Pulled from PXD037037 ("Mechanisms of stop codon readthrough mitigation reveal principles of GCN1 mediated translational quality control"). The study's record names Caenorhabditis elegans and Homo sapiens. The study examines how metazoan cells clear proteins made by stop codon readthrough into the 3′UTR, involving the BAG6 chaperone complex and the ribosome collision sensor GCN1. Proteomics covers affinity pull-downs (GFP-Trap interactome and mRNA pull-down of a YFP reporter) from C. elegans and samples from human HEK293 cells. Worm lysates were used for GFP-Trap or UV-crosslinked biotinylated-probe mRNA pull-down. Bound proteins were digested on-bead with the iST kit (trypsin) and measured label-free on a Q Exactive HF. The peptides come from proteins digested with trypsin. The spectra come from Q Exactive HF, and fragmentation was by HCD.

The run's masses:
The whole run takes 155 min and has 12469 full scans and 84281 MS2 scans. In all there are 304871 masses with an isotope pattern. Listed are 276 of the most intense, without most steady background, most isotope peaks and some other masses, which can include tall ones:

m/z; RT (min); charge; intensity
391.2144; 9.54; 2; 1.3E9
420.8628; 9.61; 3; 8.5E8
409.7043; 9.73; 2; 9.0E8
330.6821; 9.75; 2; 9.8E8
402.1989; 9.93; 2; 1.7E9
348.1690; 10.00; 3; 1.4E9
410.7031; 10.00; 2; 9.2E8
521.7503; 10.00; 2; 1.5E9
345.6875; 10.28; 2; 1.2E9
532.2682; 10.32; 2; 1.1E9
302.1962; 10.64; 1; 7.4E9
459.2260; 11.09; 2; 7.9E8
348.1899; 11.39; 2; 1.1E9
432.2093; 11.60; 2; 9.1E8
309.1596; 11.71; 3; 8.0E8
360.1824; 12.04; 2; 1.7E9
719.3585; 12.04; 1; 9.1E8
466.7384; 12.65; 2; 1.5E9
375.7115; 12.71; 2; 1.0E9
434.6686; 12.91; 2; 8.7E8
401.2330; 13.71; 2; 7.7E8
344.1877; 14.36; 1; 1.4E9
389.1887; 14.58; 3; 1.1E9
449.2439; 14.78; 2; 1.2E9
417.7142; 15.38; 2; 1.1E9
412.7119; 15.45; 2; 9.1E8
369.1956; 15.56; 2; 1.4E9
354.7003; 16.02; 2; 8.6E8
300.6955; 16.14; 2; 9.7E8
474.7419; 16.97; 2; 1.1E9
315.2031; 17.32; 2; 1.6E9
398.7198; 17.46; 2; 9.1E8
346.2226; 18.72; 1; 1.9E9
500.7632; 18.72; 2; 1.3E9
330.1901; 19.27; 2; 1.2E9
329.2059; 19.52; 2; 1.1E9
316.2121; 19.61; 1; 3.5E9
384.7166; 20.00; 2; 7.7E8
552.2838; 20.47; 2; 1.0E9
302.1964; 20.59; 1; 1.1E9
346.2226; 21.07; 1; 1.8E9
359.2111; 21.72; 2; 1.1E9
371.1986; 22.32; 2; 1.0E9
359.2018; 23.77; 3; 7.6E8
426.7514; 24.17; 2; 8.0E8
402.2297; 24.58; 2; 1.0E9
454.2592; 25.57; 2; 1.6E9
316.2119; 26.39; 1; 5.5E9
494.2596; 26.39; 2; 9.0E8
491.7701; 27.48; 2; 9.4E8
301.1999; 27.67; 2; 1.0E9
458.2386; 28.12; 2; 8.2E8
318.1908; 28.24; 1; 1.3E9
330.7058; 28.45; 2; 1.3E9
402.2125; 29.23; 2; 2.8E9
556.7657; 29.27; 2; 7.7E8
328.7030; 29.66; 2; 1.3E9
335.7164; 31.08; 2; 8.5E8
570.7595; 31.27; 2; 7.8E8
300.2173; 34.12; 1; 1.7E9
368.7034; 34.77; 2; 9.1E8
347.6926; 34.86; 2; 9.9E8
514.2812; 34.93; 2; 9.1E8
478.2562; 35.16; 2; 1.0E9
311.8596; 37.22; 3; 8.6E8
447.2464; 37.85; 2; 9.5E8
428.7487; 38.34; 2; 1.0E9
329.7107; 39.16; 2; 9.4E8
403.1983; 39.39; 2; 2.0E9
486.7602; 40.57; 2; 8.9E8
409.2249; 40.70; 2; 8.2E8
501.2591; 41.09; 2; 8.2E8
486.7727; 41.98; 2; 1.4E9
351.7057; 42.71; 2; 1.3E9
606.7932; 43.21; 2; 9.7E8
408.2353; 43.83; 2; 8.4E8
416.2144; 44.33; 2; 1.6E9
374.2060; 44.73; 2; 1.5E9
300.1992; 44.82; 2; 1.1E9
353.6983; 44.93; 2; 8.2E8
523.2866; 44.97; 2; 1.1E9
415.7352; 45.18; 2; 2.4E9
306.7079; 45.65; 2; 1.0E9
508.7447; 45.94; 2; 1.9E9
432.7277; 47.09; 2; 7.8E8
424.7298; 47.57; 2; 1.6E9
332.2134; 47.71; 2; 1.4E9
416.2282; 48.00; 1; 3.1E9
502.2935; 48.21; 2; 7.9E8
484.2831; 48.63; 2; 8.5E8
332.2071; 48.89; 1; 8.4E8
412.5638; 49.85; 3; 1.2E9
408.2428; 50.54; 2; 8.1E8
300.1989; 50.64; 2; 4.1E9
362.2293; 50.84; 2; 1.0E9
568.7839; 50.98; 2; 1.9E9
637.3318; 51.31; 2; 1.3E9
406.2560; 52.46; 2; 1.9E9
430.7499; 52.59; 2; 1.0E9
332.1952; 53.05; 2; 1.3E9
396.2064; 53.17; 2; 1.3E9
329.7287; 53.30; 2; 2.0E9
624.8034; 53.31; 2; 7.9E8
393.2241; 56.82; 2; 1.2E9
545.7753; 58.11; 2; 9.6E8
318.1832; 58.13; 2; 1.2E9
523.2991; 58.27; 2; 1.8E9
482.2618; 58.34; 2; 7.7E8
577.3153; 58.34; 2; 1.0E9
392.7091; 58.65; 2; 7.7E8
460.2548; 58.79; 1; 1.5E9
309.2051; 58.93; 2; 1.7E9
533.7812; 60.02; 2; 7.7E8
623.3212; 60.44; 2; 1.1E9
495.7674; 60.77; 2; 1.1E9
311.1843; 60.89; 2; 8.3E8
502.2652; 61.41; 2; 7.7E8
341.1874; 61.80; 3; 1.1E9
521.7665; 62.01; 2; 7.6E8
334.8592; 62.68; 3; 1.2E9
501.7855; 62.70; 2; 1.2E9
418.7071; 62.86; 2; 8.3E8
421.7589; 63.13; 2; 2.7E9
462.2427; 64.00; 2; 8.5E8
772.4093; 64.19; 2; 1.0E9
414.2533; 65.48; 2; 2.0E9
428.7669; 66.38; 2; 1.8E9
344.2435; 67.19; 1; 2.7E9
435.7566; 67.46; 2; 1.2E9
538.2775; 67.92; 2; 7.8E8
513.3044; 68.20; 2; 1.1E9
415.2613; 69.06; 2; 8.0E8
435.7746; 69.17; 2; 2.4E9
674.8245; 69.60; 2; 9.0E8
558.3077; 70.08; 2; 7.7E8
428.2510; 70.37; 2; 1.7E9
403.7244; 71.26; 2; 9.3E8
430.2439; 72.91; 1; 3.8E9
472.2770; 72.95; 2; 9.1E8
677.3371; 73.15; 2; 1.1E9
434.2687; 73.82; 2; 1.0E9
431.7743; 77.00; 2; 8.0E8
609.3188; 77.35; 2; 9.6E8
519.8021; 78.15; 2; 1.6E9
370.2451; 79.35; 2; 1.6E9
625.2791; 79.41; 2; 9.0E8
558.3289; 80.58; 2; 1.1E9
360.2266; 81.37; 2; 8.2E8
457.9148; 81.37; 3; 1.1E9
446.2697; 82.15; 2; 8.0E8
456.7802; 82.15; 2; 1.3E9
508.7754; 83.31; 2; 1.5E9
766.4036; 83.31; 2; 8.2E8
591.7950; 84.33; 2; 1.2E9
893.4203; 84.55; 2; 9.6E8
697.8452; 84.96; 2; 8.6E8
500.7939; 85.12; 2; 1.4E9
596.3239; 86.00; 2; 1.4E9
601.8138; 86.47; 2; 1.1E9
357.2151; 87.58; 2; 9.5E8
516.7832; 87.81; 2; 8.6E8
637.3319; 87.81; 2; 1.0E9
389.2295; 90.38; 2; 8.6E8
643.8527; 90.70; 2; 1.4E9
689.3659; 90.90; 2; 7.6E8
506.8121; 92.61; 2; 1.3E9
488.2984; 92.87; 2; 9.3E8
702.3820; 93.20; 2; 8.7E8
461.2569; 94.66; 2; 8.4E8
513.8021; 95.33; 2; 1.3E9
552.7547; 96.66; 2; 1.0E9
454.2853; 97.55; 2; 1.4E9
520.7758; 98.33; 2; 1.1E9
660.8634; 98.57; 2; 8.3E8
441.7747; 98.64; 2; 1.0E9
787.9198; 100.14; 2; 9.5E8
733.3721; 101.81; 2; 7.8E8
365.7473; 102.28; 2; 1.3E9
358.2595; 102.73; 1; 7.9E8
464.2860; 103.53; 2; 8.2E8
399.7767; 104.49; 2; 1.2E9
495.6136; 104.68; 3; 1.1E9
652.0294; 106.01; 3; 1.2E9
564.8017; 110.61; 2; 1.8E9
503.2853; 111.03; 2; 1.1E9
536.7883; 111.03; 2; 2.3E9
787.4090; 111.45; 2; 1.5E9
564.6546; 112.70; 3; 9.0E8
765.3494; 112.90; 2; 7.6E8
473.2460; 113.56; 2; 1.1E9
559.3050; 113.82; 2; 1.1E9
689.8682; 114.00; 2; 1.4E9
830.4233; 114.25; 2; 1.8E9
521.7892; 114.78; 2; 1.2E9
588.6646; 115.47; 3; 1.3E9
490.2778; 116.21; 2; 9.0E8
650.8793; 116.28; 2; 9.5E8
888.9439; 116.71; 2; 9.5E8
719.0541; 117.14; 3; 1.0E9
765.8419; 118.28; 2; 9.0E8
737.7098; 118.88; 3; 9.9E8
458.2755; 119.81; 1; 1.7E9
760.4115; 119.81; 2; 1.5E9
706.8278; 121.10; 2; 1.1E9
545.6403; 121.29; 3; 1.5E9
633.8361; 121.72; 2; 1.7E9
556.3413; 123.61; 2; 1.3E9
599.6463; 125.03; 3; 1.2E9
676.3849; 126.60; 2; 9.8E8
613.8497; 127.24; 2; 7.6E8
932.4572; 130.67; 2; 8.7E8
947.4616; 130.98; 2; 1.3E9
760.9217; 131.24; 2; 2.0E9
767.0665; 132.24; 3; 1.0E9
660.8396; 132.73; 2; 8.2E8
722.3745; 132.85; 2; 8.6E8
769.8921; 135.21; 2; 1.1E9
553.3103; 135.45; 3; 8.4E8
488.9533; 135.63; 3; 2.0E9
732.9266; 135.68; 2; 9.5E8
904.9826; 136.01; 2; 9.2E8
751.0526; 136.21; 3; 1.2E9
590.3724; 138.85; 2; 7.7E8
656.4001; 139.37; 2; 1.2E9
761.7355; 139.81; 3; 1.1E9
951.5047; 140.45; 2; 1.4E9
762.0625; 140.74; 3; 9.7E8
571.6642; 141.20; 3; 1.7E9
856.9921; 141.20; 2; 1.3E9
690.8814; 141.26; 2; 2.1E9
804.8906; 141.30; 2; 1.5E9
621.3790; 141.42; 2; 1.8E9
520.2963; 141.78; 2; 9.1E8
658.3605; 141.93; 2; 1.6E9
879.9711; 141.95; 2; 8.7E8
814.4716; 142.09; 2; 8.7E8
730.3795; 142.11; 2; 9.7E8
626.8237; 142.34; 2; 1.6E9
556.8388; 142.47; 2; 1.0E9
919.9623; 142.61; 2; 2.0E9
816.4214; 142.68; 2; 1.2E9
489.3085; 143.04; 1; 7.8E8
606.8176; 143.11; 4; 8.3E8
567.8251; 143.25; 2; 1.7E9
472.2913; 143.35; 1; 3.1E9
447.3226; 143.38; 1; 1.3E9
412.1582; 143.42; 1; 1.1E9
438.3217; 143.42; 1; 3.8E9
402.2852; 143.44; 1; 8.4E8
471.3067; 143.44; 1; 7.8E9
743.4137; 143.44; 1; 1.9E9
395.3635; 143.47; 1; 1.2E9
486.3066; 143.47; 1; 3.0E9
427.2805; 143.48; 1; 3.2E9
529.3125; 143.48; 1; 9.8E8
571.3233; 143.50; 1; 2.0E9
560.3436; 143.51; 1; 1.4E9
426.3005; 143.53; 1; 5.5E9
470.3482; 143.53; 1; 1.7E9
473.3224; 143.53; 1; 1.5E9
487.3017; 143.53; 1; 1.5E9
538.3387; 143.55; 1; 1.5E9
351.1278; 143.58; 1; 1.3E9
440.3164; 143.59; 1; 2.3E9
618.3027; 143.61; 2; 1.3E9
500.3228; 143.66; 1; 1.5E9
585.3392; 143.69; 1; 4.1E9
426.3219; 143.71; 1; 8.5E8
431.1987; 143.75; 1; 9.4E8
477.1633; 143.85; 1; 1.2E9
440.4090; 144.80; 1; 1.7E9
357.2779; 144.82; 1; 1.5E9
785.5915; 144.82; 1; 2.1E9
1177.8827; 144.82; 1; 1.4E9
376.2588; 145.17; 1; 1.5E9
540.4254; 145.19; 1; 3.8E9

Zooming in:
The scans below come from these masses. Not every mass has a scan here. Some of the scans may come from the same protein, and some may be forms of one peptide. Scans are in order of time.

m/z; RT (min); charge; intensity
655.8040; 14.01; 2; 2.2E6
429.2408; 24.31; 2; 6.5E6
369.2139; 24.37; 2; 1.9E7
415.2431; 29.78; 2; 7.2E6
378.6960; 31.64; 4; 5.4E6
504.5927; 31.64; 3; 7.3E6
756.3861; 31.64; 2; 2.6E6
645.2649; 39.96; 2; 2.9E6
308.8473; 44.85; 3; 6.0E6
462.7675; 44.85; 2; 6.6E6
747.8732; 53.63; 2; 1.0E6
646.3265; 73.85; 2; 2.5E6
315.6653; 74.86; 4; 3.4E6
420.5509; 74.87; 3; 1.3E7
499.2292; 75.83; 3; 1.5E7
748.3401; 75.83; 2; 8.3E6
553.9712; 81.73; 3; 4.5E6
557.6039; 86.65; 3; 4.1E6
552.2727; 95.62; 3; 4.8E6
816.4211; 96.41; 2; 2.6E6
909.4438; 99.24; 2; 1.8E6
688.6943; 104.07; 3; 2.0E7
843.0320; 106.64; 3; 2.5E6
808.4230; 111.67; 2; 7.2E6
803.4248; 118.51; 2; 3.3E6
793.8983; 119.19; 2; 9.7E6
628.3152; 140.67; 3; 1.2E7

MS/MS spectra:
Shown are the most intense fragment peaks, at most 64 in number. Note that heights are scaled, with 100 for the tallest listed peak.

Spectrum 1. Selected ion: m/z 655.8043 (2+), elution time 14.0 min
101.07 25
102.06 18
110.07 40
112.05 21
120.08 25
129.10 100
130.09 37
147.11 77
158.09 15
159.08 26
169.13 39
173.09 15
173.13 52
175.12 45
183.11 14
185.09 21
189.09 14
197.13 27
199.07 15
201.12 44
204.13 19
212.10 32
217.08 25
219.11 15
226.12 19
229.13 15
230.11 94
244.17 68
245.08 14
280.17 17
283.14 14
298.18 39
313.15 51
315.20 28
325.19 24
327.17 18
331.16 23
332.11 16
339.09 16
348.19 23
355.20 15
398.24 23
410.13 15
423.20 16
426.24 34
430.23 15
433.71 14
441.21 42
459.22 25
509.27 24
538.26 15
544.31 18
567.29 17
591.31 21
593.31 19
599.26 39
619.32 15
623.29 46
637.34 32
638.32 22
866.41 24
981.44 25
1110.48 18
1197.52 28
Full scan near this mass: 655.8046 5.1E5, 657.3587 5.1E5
Putative IDs:
* ISEDGNQHDAPK (0.99)
Protein: Phosphoprotein (CELE_Y37E11AL.2, Q9N443)
Annotation: 101.07 [imm(Q)] | 102.06 [imm(E)] | 110.07 [imm(H)] | 129.10 [y1-H2O] | 130.09 [y1-NH3] | 147.11 [y1] | 173.13 [a2] | 183.11 [b2-H2O] | 201.12 [b2] | 244.17 [y2] | 298.18 [y3-NH3] | 315.20 [y3] | 332.11 [int SED] | 430.23 [y4] | 433.71 [y8 2+] | 567.29 [y5] | 599.26 [y11 2+] | 866.41 [y8] | 981.44 [y9] | 1110.48 [y10] | 1197.52 [y11]

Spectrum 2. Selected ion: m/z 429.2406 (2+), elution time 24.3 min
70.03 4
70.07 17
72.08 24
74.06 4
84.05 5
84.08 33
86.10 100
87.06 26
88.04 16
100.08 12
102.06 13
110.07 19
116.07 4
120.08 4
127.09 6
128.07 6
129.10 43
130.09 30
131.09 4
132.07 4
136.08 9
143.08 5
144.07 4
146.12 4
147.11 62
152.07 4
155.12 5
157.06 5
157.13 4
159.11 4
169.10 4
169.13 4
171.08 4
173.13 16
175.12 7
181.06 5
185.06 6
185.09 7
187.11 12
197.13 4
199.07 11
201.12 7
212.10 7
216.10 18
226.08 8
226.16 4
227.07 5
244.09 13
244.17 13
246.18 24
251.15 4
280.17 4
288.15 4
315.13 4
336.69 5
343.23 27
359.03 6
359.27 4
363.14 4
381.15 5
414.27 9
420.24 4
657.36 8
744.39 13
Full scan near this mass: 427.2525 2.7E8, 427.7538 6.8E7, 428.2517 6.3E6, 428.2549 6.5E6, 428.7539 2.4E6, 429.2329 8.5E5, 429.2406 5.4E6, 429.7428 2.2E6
Putative IDs:
* LSNEAPVK (0.99)
Protein: 4Fe-4S ferredoxin-type domain-containing protein (cid-1, Q09409)
Annotation: 70.07 [imm(P)] | 72.08 [imm(V)] | 84.05 [imm(E-H2O)] | 84.08 [imm(K-NH3)] | 86.10 [imm(L/I)] | 87.06 [imm(N)] | 102.06 [imm(E)] | 129.10 [y1-H2O] | 130.09 [y1-NH3] | 147.11 [y1] | 169.10 [int AP] | 169.13 [int PV-CO] | 173.13 [a2] | 197.13 [int PV] | 201.12 [b2] | 216.10 [int NE-CO] | 226.08 [int NE-H2O] | 244.09 [int NE] | 246.18 [y2] | 315.13 [int NEA] | 343.23 [y3] | 414.27 [y4] | 420.24 [p-H2O 2+] | 657.36 [y6] | 744.39 [y7]

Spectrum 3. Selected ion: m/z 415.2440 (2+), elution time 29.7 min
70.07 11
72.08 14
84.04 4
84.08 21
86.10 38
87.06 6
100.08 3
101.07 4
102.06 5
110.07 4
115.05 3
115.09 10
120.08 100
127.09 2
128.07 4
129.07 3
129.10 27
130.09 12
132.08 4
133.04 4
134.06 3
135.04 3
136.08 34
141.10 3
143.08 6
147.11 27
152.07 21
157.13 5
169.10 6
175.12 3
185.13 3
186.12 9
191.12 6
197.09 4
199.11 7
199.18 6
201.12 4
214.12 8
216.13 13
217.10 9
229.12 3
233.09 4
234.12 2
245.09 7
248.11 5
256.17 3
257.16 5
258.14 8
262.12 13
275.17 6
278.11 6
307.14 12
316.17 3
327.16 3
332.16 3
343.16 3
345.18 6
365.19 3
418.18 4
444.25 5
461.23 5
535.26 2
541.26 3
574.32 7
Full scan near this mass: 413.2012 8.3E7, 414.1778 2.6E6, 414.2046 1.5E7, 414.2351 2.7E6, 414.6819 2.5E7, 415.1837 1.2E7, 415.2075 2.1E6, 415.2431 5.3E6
Putative IDs:
* AAILADQK (0.98)
Protein: Major sperm protein (CELE_F42A9.7, Q95ZT8)
Annotation: 84.04 [imm(Q-NH3)] | 84.08 [imm(K-NH3)] | 86.10 [imm(L/I)] | 101.07 [imm(Q)] | 115.09 [a2] | 129.10 [y1-H2O] | 130.09 [y1-NH3] | 143.08 [b2] | 147.11 [y1] | 256.17 [b3] | 257.16 [y2-H2O] | 258.14 [y2-NH3] | 275.17 [y2] | 461.23 [y4] | 574.32 [y5]

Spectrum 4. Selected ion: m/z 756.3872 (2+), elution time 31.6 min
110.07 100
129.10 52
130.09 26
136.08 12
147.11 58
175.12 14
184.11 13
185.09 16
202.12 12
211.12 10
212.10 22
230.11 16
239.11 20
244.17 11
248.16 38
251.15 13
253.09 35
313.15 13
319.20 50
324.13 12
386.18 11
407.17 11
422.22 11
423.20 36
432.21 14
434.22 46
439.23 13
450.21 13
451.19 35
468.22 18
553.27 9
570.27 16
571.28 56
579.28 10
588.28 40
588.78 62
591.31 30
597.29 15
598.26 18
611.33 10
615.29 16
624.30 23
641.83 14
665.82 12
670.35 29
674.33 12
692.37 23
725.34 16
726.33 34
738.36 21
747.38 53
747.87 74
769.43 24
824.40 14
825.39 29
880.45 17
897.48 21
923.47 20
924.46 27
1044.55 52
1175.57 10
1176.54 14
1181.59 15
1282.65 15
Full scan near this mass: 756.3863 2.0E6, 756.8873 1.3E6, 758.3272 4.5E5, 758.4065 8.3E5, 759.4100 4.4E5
Putative IDs:
* QTTHFQVVHDATK (0.99)
Protein: Chromo domain-containing protein (cec-5, Q19973)
Annotation: 110.07 [imm(H)] | 129.10 [y1-H2O] | 130.09 [y1-NH3] | 147.11 [y1] | 202.12 [a2] | 211.12 [int TH-CO] | 212.10 [b2-H2O] | 230.11 [b2] | 239.11 [int TH] | 248.16 [y2] | 253.09 [int HD] | 313.15 [b3-H2O] | 319.20 [y3] | 324.13 [int HDA] | 386.18 [int THF] | 423.20 [int VHDA] | 434.22 [y4] | 450.21 [b4-H2O] | 451.19 [b4-NH3] | 468.22 [b4] | 553.27 [y5-H2O] | 571.28 [y5] | 588.28 [b10-H2O 2+] | 588.78 [b10-NH3 2+] | 591.31 [y10 2+] | 597.29 [b10 2+] | 598.26 [b5-NH3] | 615.29 [b5] | 624.30 [b11-NH3 2+] | 641.83 [y11 2+] | 670.35 [y6] | 674.33 [b12-H2O 2+] | 692.37 [y12 2+] | 725.34 [b6-H2O] | 726.33 [b6-NH3] | 747.38 [p-H2O 2+] | 747.87 [p-NH3 2+] | 769.43 [y7] | 824.40 [b7-H2O] | 825.39 [b7-NH3] | 880.45 [y8-NH3] | 897.48 [y8] | 923.47 [b8-H2O] | 924.46 [b8-NH3] | 1044.55 [y9] | 1175.57 [b10-H2O] | 1176.54 [b10-NH3] | 1181.59 [y10] | 1282.65 [y11]

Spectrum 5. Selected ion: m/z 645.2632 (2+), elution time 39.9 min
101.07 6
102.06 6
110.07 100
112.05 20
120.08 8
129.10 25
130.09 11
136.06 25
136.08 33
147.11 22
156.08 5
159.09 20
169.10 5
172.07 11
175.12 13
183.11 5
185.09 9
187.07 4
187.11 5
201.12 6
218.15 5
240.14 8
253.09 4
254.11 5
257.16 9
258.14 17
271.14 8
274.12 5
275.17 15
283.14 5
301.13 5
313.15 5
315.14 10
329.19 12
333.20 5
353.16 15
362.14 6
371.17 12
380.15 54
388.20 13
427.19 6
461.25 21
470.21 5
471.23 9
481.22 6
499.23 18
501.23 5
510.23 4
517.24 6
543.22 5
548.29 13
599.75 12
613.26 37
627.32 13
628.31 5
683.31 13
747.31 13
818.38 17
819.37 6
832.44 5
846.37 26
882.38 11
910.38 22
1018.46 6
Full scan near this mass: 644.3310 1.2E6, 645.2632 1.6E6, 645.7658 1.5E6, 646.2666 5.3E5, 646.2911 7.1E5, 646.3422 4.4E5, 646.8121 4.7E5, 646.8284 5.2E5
Putative IDs: no confident match

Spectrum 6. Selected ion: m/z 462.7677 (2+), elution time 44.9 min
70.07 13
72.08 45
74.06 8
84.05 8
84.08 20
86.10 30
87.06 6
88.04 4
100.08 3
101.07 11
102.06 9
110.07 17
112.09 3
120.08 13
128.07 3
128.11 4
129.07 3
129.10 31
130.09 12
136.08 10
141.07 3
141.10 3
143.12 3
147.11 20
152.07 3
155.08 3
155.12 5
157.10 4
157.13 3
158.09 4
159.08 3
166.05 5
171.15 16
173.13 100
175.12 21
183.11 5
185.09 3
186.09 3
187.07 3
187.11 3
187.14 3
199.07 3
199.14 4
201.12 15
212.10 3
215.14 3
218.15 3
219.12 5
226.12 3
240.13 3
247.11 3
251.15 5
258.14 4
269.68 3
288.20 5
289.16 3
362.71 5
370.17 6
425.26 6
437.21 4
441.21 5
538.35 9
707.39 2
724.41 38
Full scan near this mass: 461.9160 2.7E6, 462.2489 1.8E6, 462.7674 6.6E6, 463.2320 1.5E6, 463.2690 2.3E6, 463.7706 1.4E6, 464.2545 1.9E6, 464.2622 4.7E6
Putative IDs:
* SLGLEHLR (0.85)
* SLGELHLR (0.10)
Protein: Poly [ADP-ribose] polymerase tankyrase-1 (TNKS, O95271, Homo sapiens)
Annotation for the first candidate: 84.05 [imm(E-H2O)] | 86.10 [imm(L/I)] | 102.06 [imm(E)] | 110.07 [imm(H)] | 112.09 [imm(R-NH3)] | 158.09 [y1-NH3] | 173.13 [a2] | 175.12 [y1] | 183.11 [b2-H2O] | 201.12 [b2] | 240.13 [b3-H2O] | 251.15 [int HL] | 258.14 [b3] | 288.20 [y2] | 362.71 [y6 2+] | 425.26 [y3] | 437.21 [int GLEH] | 724.41 [y6]

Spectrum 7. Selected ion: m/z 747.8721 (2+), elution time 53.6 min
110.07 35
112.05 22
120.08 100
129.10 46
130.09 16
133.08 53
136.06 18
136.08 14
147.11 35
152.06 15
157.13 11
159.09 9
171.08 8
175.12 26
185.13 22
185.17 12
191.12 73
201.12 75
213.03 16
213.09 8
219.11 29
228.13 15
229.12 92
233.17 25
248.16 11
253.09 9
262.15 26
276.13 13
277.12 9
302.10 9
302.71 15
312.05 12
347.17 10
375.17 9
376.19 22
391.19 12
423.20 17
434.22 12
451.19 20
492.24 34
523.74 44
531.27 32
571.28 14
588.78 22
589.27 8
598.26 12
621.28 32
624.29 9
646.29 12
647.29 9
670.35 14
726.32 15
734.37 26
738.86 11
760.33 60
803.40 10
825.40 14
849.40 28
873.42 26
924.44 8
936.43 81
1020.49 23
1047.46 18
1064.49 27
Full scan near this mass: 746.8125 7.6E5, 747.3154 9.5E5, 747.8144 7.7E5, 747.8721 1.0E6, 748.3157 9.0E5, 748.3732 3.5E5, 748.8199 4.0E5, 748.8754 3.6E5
Against scan 4, this peptide measures about 17.03 Da lighter. Recurring here: that scan's y1, y2, y4, y5 and y6. Shifted by that mass, divided by the ion's charge: that scan's b2 to 213.09, b4 to 451.19, b5 to 598.26, b10 2+ to 588.78.
Putative IDs:
* (pyro)-QTTHFQVVHDATK (0.99)
Protein: Chromo domain-containing protein (cec-5, Q19973)
Annotation: 110.07 [imm(H)] | 120.08 [imm(F)] | 129.10 [y1-H2O] | 130.09 [y1-NH3] | 147.11 [y1] | 213.09 [b2] | 248.16 [y2] | 423.20 [a4] | 434.22 [y4] | 451.19 [b4] | 531.27 [b9 2+] | 571.28 [y5] | 588.78 [b10 2+] | 598.26 [b5] | 624.29 [b11 2+] | 670.35 [y6] | 726.32 [b6] | 738.86 [p-H2O 2+] | 825.40 [b7] | 924.44 [b8]

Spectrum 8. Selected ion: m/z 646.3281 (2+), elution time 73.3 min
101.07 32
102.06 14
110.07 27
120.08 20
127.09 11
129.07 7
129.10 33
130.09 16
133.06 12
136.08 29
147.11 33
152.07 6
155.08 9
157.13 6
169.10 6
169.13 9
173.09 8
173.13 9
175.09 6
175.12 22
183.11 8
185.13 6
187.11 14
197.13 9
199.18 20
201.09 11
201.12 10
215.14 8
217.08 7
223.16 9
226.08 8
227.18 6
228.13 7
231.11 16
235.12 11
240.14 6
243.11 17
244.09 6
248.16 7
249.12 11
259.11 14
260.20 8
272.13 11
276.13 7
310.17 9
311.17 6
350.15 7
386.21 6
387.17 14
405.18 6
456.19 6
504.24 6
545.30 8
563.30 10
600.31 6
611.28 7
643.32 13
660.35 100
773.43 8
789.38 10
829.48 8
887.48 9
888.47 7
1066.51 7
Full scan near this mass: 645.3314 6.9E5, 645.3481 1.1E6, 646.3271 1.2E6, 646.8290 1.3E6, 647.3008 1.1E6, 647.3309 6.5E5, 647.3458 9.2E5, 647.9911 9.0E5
Putative IDs:
* EFQNIPPYQR (0.99)
Protein: Zinc finger protein mex-5 (mex-5, Q9XUB2) (or a close relative)
Annotation: 101.07 [imm(Q)] | 102.06 [a1] | 120.08 [imm(F)] | 136.08 [imm(Y)] | 175.12 [y1] | 249.12 [a2] | 259.11 [b2-H2O] | 387.17 [b3-H2O] | 405.18 [b3] | 563.30 [y4] | 643.32 [y5-NH3] | 660.35 [y5] | 773.43 [y6] | 887.48 [y7]

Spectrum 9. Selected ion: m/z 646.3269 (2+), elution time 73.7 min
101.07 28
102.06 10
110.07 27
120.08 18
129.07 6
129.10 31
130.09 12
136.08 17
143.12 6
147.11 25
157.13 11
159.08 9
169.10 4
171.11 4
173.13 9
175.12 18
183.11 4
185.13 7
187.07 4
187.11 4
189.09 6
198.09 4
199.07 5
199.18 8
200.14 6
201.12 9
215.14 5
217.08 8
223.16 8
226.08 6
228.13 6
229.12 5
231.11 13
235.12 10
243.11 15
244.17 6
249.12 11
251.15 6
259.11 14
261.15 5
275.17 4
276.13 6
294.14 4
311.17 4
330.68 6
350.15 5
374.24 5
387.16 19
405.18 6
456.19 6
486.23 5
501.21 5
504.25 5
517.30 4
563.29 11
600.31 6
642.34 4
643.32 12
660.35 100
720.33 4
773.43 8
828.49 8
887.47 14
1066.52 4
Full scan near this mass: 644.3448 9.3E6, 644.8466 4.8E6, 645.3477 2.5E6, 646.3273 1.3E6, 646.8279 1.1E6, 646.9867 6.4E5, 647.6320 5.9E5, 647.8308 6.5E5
Same precursor as scan 8 and at about the same time. The peaks in common include scan 8's b3, y1, y4, y5, y6 and y7.
Putative IDs:
* EFQNIPPYQR (0.99)
Protein: Zinc finger protein mex-5 (mex-5, Q9XUB2) (or a close relative)
Annotation: 101.07 [imm(Q)] | 102.06 [a1] | 120.08 [imm(F)] | 136.08 [imm(Y)] | 175.12 [y1] | 200.14 [int NI-CO] | 228.13 [int NI] | 243.11 [int QN] | 249.12 [a2] | 259.11 [b2-H2O] | 276.13 [int FQ] | 330.68 [y5 2+] | 387.16 [b3-H2O] | 405.18 [b3] | 486.23 [int PPYQ] | 501.21 [b4-H2O] | 563.29 [y4] | 643.32 [y5-NH3] | 660.35 [y5] | 773.43 [y6] | 887.47 [y7]

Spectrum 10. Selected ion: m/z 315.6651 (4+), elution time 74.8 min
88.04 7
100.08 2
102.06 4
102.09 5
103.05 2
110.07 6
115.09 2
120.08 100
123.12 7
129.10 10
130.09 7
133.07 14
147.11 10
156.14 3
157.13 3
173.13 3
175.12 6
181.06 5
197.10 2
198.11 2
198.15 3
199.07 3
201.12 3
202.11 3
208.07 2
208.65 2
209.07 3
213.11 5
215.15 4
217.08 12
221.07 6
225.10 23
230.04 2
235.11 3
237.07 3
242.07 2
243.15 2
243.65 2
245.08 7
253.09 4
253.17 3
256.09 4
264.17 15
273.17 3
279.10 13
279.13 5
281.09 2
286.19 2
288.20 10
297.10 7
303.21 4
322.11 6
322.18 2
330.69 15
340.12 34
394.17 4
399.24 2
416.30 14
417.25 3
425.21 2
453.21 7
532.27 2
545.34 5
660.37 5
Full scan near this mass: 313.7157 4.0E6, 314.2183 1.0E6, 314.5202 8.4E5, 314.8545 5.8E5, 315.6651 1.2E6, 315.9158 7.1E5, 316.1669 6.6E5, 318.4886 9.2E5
Putative IDs:
* SHDLFDELRK (0.99)
Protein: Nematode cuticle collagen N-terminal domain-containing protein (col-42, Q8I4C0)
Annotation: 88.04 [imm(D)] | 102.06 [imm(E)] | 110.07 [imm(H)] | 120.08 [imm(F)] | 129.10 [y1-H2O] | 130.09 [y1-NH3] | 147.11 [y1] | 197.10 [a2] | 208.65 [y3 2+] | 217.08 [int DE-CO] | 225.10 [b2] | 245.08 [int DE] | 253.09 [int HD] | 264.17 [y4-H2O 2+] | 273.17 [y4 2+] | 286.19 [y2-NH3] | 303.21 [y2] | 322.11 [b3-H2O] | 330.69 [y5 2+] | 340.12 [b3] | 399.24 [int ELR] | 416.30 [y3] | 425.21 [a4] | 453.21 [b4] | 545.34 [y4] | 660.37 [y5]

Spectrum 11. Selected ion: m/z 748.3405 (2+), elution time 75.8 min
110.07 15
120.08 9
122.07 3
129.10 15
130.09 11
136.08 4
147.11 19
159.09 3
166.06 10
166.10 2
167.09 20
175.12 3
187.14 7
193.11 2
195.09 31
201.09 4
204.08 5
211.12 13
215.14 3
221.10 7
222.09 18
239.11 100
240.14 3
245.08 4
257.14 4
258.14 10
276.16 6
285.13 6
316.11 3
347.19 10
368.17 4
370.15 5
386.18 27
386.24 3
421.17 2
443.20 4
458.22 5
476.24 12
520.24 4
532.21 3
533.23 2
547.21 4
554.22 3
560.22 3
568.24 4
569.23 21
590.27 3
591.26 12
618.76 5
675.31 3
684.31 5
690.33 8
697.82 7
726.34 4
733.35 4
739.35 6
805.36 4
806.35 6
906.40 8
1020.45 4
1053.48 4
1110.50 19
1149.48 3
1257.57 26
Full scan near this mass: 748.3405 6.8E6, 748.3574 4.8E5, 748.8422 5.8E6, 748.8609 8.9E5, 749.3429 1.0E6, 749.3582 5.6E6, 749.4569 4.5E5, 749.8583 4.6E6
Putative IDs:
* THFGFTDVDEAEK (0.99)
Protein: 2-methoxy-6-polyprenyl-1,4-benzoquinol methylase, mitochondrial (coq-5, P34666)
Annotation: 110.07 [imm(H)] | 120.08 [imm(F)] | 129.10 [y1-H2O] | 130.09 [y1-NH3] | 147.11 [y1] | 201.09 [int EA] | 211.12 [a2] | 221.10 [b2-H2O] | 239.11 [b2] | 245.08 [int DE] | 257.14 [int HF-CO] | 258.14 [y2-H2O] | 276.16 [y2] | 285.13 [int HF] | 316.11 [int DEA] | 347.19 [y3] | 368.17 [b3-H2O] | 386.18 [b3] | 421.17 [int GFTD] | 443.20 [b4] | 458.22 [y4-H2O] | 476.24 [y4] | 590.27 [b5] | 591.26 [y5] | 690.33 [y6] | 697.82 [y12 2+] | 805.36 [y7] | 806.35 [b7] | 906.40 [y8] | 1020.45 [b9] | 1053.48 [y9] | 1110.50 [y10] | 1149.48 [b10] | 1257.57 [y11]

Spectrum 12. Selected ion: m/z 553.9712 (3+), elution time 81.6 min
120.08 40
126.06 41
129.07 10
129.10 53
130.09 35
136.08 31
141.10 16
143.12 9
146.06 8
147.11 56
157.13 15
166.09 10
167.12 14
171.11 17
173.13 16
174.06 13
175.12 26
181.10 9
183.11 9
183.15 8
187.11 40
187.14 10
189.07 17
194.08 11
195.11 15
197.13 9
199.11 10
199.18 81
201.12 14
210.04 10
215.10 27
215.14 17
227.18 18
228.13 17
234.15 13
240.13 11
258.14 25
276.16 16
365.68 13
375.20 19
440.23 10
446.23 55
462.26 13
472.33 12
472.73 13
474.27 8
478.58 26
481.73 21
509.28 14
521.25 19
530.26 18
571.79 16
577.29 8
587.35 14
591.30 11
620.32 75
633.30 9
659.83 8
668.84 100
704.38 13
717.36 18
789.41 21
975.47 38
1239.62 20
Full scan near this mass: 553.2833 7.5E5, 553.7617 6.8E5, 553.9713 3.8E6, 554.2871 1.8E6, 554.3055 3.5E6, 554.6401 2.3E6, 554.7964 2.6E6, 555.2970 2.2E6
Putative IDs:
* IIPPPTEAHLESVEK (0.99)
Protein: 4Fe-4S ferredoxin-type domain-containing protein (cid-1, Q09409)
Annotation: 129.10 [y1-H2O] | 130.09 [y1-NH3] | 147.11 [y1] | 199.18 [a2] | 227.18 [b2] | 258.14 [y2-H2O] | 276.16 [y2] | 446.23 [y12 3+] | 462.26 [y4] | 478.58 [y13 3+] | 571.79 [y10 2+] | 591.30 [y5] | 620.32 [y11 2+] | 633.30 [int PPTEAH] | 659.83 [y12-H2O 2+] | 668.84 [y12 2+] | 704.38 [y6] | 717.36 [y13 2+] | 1239.62 [y11]

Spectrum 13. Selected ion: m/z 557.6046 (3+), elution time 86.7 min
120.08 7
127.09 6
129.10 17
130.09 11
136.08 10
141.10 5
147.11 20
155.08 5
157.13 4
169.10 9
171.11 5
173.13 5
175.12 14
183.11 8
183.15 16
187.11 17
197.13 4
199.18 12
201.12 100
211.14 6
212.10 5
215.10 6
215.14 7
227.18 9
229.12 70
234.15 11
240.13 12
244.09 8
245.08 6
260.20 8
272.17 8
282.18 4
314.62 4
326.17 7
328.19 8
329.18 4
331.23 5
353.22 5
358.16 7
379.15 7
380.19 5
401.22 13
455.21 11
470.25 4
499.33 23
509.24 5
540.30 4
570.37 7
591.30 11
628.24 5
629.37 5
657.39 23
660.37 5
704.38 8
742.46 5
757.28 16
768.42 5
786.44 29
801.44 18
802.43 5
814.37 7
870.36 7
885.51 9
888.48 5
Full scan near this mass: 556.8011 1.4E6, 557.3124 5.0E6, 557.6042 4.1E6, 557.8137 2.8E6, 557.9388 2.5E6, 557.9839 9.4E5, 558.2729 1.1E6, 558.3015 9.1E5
Putative IDs:
* VM(ox)EHDELPIDEISK (0.99)
Protein: Zinc finger protein mex-5 (mex-5, Q9XUB2)
Annotation: 129.10 [y1-H2O] | 130.09 [y1-NH3] | 147.11 [y1] | 183.11 [b2-CH4SO] | 234.15 [y2] | 314.62 [b5 2+] | 379.15 [b6 2+] | 401.22 [y7 2+] | 591.30 [y5] | 628.24 [b5] | 704.38 [y6] | 757.28 [b6] | 801.44 [y7]

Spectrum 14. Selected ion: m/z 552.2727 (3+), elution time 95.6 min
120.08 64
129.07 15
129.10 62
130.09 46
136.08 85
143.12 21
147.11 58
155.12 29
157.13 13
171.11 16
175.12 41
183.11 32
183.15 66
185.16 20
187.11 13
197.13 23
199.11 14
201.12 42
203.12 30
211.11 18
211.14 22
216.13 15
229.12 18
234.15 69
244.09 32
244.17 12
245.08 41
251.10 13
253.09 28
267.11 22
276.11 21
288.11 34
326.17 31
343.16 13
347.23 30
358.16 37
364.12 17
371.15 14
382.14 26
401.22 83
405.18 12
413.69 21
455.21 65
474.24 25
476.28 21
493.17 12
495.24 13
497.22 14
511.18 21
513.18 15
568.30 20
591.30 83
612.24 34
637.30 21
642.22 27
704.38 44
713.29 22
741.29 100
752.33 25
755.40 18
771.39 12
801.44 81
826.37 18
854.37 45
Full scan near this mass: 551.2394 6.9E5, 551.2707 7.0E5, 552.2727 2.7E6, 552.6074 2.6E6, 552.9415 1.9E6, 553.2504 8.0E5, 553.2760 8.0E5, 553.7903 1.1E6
Compared with scan 13, the neutral mass is about 16.00 Da lighter. Shared peaks include that scan's y1, y2, y5, y6, y7 and y7 2+. Shifted by that mass, divided by the ion's charge: that scan's b5 to 612.24, b6 to 741.29, b6 2+ to 371.15.
Putative IDs:
* VMEHDELPIDEISK (0.99)
Protein: Zinc finger protein mex-5 (mex-5, Q9XUB2)
Annotation: 129.10 [y1-H2O] | 130.09 [y1-NH3] | 147.11 [y1] | 203.12 [a2] | 216.13 [y2-H2O] | 234.15 [y2] | 326.17 [int PID] | 347.23 [y3] | 358.16 [int DEL] | 371.15 [b6 2+] | 382.14 [int EHD] | 401.22 [y7 2+] | 455.21 [int DELP] | 476.28 [y4] | 497.22 [b4] | 511.18 [int EHDE] | 513.18 [int MEHD] | 568.30 [int PIDEI] | 591.30 [y5] | 612.24 [b5] | 704.38 [y6] | 741.29 [b6] | 801.44 [y7] | 826.37 [a7] | 854.37 [b7]

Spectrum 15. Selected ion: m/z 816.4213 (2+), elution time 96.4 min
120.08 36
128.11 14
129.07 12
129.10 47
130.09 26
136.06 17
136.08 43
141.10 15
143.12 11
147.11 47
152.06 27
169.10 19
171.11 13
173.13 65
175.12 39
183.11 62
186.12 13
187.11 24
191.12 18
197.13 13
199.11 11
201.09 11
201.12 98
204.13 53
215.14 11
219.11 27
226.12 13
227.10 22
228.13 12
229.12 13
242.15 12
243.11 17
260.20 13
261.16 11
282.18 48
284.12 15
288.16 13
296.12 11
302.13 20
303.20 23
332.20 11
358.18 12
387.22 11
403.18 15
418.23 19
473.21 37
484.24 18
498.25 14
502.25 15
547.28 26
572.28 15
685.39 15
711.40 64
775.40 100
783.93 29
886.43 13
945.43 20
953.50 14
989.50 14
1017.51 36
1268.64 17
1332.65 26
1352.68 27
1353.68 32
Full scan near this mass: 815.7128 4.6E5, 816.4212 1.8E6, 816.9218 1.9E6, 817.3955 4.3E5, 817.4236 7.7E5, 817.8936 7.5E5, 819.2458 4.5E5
Putative IDs:
* VTVSDINQPM(ox)LDVGK (0.99)
Protein: 2-methoxy-6-polyprenyl-1,4-benzoquinol methylase, mitochondrial (coq-5, P34666)
Annotation: 129.10 [y1-H2O] | 130.09 [y1-NH3] | 147.11 [y1] | 173.13 [a2] | 183.11 [b2-H2O] | 186.12 [y2-H2O] | 187.11 [y2-NH3] | 201.12 [b2] | 204.13 [y2] | 226.12 [int QP] | 228.13 [int IN] | 229.12 [int DI] | 243.11 [int NQ] | 282.18 [b3-H2O] | 284.12 [int VSD-H2O] | 288.16 [int TVS] | 302.13 [int VSD] | 303.20 [y3] | 358.18 [int PM(ox)L] | 387.22 [b4] | 403.18 [int TVSD] | 418.23 [y4] | 473.21 [int PM(ox)LD] | 484.24 [b5-H2O] | 502.25 [b5] | 572.28 [int PM(ox)LDV] | 711.40 [y7-CH4SO] | 775.40 [y7] | 886.43 [y8-NH3] | 953.50 [y9-CH4SO] | 1017.51 [y9] | 1332.65 [y12]

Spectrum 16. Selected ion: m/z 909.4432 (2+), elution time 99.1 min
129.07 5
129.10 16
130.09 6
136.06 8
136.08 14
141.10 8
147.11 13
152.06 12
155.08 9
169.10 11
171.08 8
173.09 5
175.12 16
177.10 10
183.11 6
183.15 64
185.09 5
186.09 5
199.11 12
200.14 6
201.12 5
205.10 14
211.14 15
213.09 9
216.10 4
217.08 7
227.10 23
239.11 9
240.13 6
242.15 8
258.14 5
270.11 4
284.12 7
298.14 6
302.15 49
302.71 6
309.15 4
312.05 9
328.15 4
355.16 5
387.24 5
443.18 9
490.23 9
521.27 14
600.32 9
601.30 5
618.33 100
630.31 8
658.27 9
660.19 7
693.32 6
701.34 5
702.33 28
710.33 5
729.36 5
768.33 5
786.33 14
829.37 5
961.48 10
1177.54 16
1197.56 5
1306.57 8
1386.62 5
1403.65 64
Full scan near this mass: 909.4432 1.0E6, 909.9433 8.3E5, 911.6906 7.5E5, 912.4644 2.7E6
Putative IDs:
* GFPIPETDSQQPPNYK (0.99)
Protein: Zinc finger protein mex-5 (mex-5, Q9XUB2)
Annotation: 129.10 [y1-H2O] | 130.09 [y1-NH3] | 136.08 [imm(Y)] | 147.11 [y1] | 177.10 [a2] | 183.15 [int PI-CO] | 199.11 [int PE-CO] | 205.10 [b2] | 211.14 [int PI] | 216.10 [int SQ] | 217.08 [int TD] | 227.10 [int PE] | 302.15 [b3] | 309.15 [int PPN] | 443.18 [int PETD] | 521.27 [y4] | 601.30 [y5-NH3] | 618.33 [y5] | 658.27 [int PETDSQ] | 693.32 [y12-H2O 2+] | 702.33 [y12 2+] | 729.36 [y6-NH3] | 961.48 [y8] | 1386.62 [y12-NH3] | 1403.65 [y12]

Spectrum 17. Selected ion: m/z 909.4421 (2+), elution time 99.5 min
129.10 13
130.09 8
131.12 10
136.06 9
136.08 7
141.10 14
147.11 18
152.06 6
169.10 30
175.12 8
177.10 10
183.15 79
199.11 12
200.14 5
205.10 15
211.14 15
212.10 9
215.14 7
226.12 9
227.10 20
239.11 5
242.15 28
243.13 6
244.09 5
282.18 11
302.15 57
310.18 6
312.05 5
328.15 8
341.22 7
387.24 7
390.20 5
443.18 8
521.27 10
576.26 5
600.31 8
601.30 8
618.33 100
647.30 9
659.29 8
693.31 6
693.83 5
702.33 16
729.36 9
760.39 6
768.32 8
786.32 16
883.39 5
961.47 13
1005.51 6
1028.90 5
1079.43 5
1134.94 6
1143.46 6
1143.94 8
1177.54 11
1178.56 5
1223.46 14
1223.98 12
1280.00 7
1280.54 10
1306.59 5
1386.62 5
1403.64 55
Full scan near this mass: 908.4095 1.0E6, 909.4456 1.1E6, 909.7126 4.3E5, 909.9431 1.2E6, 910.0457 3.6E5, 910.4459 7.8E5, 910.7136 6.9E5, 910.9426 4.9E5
The same precursor as scan 16 and at about the same time. The peaks in common include scan 16's b2, b3, y1, y4, y5, y8, y12 and y12 2+.
Putative IDs:
* GFPIPETDSQQPPNYK (0.99)
Protein: Zinc finger protein mex-5 (mex-5, Q9XUB2)
Annotation: 129.10 [y1-H2O] | 130.09 [y1-NH3] | 136.08 [imm(Y)] | 147.11 [y1] | 177.10 [a2] | 183.15 [int PI-CO] | 199.11 [int PE-CO] | 205.10 [b2] | 211.14 [int PI] | 212.10 [int PN] | 226.12 [int QP] | 227.10 [int PE] | 302.15 [b3] | 310.18 [y2] | 328.15 [int PET] | 443.18 [int PETD] | 521.27 [y4] | 601.30 [y5-NH3] | 618.33 [y5] | 693.31 [y12-H2O 2+] | 702.33 [y12 2+] | 729.36 [y6-NH3] | 961.47 [y8] | 1177.54 [y10] | 1306.59 [y11] | 1386.62 [y12-NH3] | 1403.64 [y12]

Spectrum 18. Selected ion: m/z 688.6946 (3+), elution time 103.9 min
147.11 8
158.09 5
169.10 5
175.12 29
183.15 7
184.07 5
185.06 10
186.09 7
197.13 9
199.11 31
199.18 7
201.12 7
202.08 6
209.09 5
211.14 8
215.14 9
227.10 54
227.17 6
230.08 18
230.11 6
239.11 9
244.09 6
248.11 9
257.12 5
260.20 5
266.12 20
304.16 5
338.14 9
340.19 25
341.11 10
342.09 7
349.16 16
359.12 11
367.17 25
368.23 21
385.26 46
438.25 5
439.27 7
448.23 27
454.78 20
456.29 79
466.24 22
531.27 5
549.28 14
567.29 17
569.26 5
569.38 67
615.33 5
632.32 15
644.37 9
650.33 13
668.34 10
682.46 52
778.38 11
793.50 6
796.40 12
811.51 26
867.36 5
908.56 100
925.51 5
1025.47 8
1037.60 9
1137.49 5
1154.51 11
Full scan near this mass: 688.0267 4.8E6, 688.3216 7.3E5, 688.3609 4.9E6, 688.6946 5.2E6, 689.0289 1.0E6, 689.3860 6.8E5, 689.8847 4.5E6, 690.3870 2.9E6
Putative IDs: unassigned

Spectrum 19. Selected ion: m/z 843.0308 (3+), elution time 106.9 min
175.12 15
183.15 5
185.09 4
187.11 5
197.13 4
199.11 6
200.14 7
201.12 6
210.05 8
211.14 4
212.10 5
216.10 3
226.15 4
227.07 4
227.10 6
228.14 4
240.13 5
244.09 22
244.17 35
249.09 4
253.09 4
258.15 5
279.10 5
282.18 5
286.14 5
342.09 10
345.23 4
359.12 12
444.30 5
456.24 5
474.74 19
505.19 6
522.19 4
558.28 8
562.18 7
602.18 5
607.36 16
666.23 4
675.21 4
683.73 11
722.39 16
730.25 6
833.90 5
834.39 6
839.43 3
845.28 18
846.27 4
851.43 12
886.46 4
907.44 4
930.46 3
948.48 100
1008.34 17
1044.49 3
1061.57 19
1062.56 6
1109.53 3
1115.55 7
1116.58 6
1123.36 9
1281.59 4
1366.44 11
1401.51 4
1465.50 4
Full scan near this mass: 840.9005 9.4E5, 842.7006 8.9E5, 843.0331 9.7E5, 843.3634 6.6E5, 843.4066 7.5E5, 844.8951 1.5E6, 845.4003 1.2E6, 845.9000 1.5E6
Putative IDs:
* M(ox)SHDDQDYDQDVIPEDYVVAR picked at isotope +1 (0.85)
* MSH(ox)DDQDYDQDVIPEDYVVAR picked at isotope +1 (0.15)
Protein: Zinc finger protein mex-5 (mex-5, Q9XUB2)
Annotation for the first candidate: 175.12 [y1] | 183.15 [int IP-CO] | 199.11 [int PE-CO] | 211.14 [int IP] | 216.10 [int DQ-CO] | 227.10 [int PE] | 244.09 [int DQ] | 253.09 [int HD] | 279.10 [int DY] | 345.23 [y3] | 359.12 [int DDQ] | 444.30 [y4] | 474.74 [y8 2+] | 562.18 [b9 2+] | 602.18 [b5] | 607.36 [y5] | 675.21 [b11-NH3 2+] | 683.73 [b11 2+] | 722.39 [y6] | 730.25 [b6] | 834.39 [y7-NH3] | 845.28 [b7] | 851.43 [y7] | 930.46 [y8-H2O] | 948.48 [y8] | 1008.34 [b8] | 1061.57 [y9] | 1123.36 [b9] | 1366.44 [b11] | 1465.50 [b12]

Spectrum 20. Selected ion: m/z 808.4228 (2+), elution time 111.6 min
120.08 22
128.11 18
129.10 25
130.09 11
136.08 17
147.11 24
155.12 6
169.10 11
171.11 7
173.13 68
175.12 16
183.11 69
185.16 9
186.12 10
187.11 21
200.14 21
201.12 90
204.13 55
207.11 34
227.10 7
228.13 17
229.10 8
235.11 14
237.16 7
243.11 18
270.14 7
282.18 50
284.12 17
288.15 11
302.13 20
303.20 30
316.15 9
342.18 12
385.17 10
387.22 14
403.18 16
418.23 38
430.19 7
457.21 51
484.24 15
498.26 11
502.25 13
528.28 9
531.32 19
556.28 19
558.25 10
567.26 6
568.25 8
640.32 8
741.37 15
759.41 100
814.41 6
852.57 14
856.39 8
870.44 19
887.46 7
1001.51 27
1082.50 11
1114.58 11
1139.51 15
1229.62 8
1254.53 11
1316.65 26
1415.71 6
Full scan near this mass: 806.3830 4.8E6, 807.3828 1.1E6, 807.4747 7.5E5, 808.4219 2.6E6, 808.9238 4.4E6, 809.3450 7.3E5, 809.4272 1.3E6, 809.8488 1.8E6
Relative to scan 15, this peptide measures about 16.00 Da lighter. Recurring here: that scan's b2, b4, b5, y1, y2, y3 and y4. Shifted by that mass: scan 15's y7 to 759.41, y9 to 1001.51, y12 to 1316.65.
Putative IDs:
* VTVSDINQPMLDVGK (0.99)
Protein: 2-methoxy-6-polyprenyl-1,4-benzoquinol methylase, mitochondrial (coq-5, P34666)
Annotation: 129.10 [y1-H2O] | 130.09 [y1-NH3] | 147.11 [y1] | 173.13 [a2] | 183.11 [b2-H2O] | 186.12 [y2-H2O] | 187.11 [y2-NH3] | 200.14 [int IN-CO] | 201.12 [b2] | 204.13 [y2] | 228.13 [int IN] | 243.11 [int NQ] | 270.14 [int TVS-H2O] | 282.18 [b3-H2O] | 284.12 [int VSD-H2O] | 288.15 [int TVS] | 302.13 [int VSD] | 303.20 [y3] | 316.15 [int SDI] | 342.18 [int PML] | 387.22 [b4] | 403.18 [int TVSD] | 418.23 [y4] | 430.19 [int SDIN] | 457.21 [int PMLD] | 484.24 [b5-H2O] | 502.25 [b5] | 531.32 [y5] | 556.28 [int PMLDV] | 759.41 [y7] | 870.44 [y8-NH3] | 887.46 [y8] | 1001.51 [y9] | 1114.58 [y10] | 1229.62 [y11] | 1316.65 [y12] | 1415.71 [y13]

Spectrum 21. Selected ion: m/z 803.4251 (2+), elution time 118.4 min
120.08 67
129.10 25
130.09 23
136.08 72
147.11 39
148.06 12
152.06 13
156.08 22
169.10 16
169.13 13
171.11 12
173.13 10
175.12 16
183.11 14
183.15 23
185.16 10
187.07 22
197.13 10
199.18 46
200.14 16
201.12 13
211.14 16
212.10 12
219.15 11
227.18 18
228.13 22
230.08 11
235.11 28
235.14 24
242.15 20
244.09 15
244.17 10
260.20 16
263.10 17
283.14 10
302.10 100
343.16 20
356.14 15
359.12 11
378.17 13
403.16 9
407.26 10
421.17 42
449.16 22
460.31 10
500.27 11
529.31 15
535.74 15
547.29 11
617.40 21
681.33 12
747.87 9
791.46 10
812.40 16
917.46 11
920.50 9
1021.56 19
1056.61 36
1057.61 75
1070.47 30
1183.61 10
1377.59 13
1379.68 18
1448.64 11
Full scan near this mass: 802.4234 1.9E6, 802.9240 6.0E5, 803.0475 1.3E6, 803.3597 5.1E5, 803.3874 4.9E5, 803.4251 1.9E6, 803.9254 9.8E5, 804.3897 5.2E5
Putative IDs:
* ILNDETESSPLFIK (0.99)
Protein: TNFR-Cys domain-containing protein (CELE_T02C5.1, H2L0K1)
Annotation: 120.08 [imm(F)] | 129.10 [y1-H2O] | 130.09 [y1-NH3] | 147.11 [y1] | 199.18 [a2] | 227.18 [b2] | 260.20 [y2] | 343.16 [int LND] | 359.12 [int NDE] | 407.26 [y3] | 617.40 [y5] | 681.33 [y12-H2O 2+] | 791.46 [y7] | 920.50 [y8] | 1021.56 [y9] | 1379.68 [y12]

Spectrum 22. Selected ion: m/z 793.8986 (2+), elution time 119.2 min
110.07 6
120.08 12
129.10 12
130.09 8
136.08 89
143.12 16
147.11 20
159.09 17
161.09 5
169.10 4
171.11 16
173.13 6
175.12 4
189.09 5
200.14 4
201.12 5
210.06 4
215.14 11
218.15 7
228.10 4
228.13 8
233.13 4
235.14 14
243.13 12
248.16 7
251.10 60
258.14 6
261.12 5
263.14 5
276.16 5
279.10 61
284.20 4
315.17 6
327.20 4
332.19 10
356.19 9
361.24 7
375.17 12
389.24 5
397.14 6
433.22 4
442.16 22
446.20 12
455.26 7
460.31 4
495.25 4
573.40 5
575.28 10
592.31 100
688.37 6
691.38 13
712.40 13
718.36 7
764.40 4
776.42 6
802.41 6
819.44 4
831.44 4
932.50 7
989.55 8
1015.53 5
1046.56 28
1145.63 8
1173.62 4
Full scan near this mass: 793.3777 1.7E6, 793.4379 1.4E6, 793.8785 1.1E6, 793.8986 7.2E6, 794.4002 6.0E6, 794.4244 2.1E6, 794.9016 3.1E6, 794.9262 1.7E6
Putative IDs:
* DYYVGGLQVPYNAK (0.99)
Protein: 2-methoxy-6-polyprenyl-1,4-benzoquinol methylase, mitochondrial (coq-5, P34666)
Annotation: 129.10 [y1-H2O] | 130.09 [y1-NH3] | 136.08 [imm(Y)] | 143.12 [int GL-CO] | 147.11 [y1] | 171.11 [int GL] | 200.14 [y2-H2O] | 201.12 [y2-NH3] | 218.15 [y2] | 228.13 [int QV] | 233.13 [int PY-CO] | 235.14 [int YV-CO] | 251.10 [a2] | 261.12 [int PY] | 263.14 [int YV] | 279.10 [b2] | 315.17 [y3-NH3] | 327.20 [int VGGL] | 332.19 [y3] | 356.19 [int GGLQ] | 375.17 [int PYN] | 442.16 [b3] | 446.20 [int PYNA] | 495.25 [y4] | 575.28 [y5-NH3] | 592.31 [y5] | 691.38 [y6] | 802.41 [y7-NH3] | 819.44 [y7] | 989.55 [y9] | 1046.56 [y10] | 1145.63 [y11]

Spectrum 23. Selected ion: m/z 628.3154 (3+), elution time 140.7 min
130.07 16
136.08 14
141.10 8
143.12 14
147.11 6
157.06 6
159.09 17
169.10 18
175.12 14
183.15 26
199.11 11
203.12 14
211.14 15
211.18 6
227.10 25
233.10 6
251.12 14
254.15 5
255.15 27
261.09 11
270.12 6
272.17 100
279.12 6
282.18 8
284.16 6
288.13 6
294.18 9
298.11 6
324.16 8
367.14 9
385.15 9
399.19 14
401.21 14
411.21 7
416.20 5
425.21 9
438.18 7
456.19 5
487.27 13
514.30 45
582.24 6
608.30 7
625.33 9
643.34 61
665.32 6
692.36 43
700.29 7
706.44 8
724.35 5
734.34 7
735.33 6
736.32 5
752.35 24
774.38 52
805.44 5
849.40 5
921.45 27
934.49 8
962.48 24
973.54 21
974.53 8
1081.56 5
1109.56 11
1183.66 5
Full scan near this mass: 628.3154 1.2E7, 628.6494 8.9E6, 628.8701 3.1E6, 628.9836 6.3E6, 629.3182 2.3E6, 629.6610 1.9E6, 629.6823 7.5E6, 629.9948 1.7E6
Putative IDs: no peptide assigned

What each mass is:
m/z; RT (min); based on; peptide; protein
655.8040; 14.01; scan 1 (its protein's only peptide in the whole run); ISEDGNQHDAPK; Phosphoprotein (Q9N443) (rests on one peptide)
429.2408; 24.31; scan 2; LSNEAPVK; cid-1
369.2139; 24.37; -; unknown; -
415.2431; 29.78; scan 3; AAILADQK; Major sperm protein (Q95ZT8)
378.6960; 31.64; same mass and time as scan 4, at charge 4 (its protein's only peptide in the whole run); QTTHFQVVHDATK; cec-5 (rests on one peptide)
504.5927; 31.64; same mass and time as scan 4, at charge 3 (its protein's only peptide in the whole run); QTTHFQVVHDATK; cec-5 (rests on one peptide)
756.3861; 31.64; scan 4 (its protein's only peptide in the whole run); QTTHFQVVHDATK; cec-5 (rests on one peptide)
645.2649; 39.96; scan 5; unknown; -
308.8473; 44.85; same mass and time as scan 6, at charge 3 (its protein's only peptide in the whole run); SLGLEHLR; TNKS (rests on one peptide)
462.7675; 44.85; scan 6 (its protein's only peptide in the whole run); SLGLEHLR; TNKS (rests on one peptide)
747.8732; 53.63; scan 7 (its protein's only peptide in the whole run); (pyro)-QTTHFQVVHDATK; cec-5 (rests on one peptide)
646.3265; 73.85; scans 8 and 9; EFQNIPPYQR; mex-5 (or a close relative)
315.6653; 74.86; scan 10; SHDLFDELRK; col-42
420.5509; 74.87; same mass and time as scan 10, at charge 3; SHDLFDELRK; col-42
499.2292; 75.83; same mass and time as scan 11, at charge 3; THFGFTDVDEAEK; coq-5
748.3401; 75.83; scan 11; THFGFTDVDEAEK; coq-5
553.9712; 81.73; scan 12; IIPPPTEAHLESVEK; cid-1
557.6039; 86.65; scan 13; VM(ox)EHDELPIDEISK; mex-5
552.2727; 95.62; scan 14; VMEHDELPIDEISK; mex-5
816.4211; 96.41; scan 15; VTVSDINQPM(ox)LDVGK; coq-5
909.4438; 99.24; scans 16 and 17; GFPIPETDSQQPPNYK; mex-5
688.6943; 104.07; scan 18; unknown; -
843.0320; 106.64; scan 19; M(ox)SHDDQDYDQDVIPEDYVVAR picked at isotope +1 (site uncertain); mex-5
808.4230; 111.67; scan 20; VTVSDINQPMLDVGK; coq-5
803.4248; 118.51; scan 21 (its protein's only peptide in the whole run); ILNDETESSPLFIK; TNFR-Cys domain-containing protein (H2L0K1) (rests on one peptide)
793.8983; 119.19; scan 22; DYYVGGLQVPYNAK; coq-5
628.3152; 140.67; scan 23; unknown; -

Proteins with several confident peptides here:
- Scans 2 and 12: 2 peptides of 4Fe-4S ferredoxin-type domain-containing protein (cid-1, Q09409). These scans cover residues 312-326 and 856-863 of its 1425 residues.
- Scans 8, 9, 13, 14, 16, 17 and 19: 4 peptides of Zinc finger protein mex-5 (mex-5, Q9XUB2). These scans cover residues 213-226, 257-272 and 346-376 of its 468 residues. 1 of the peptides could also come from a close relative.
- Scans 11, 15, 20 and 22: 3 peptides of 2-methoxy-6-polyprenyl-1,4-benzoquinol methylase, mitochondrial (coq-5, P34666). These scans cover residues 41-53, 85-98 and 122-136 of its 285 residues.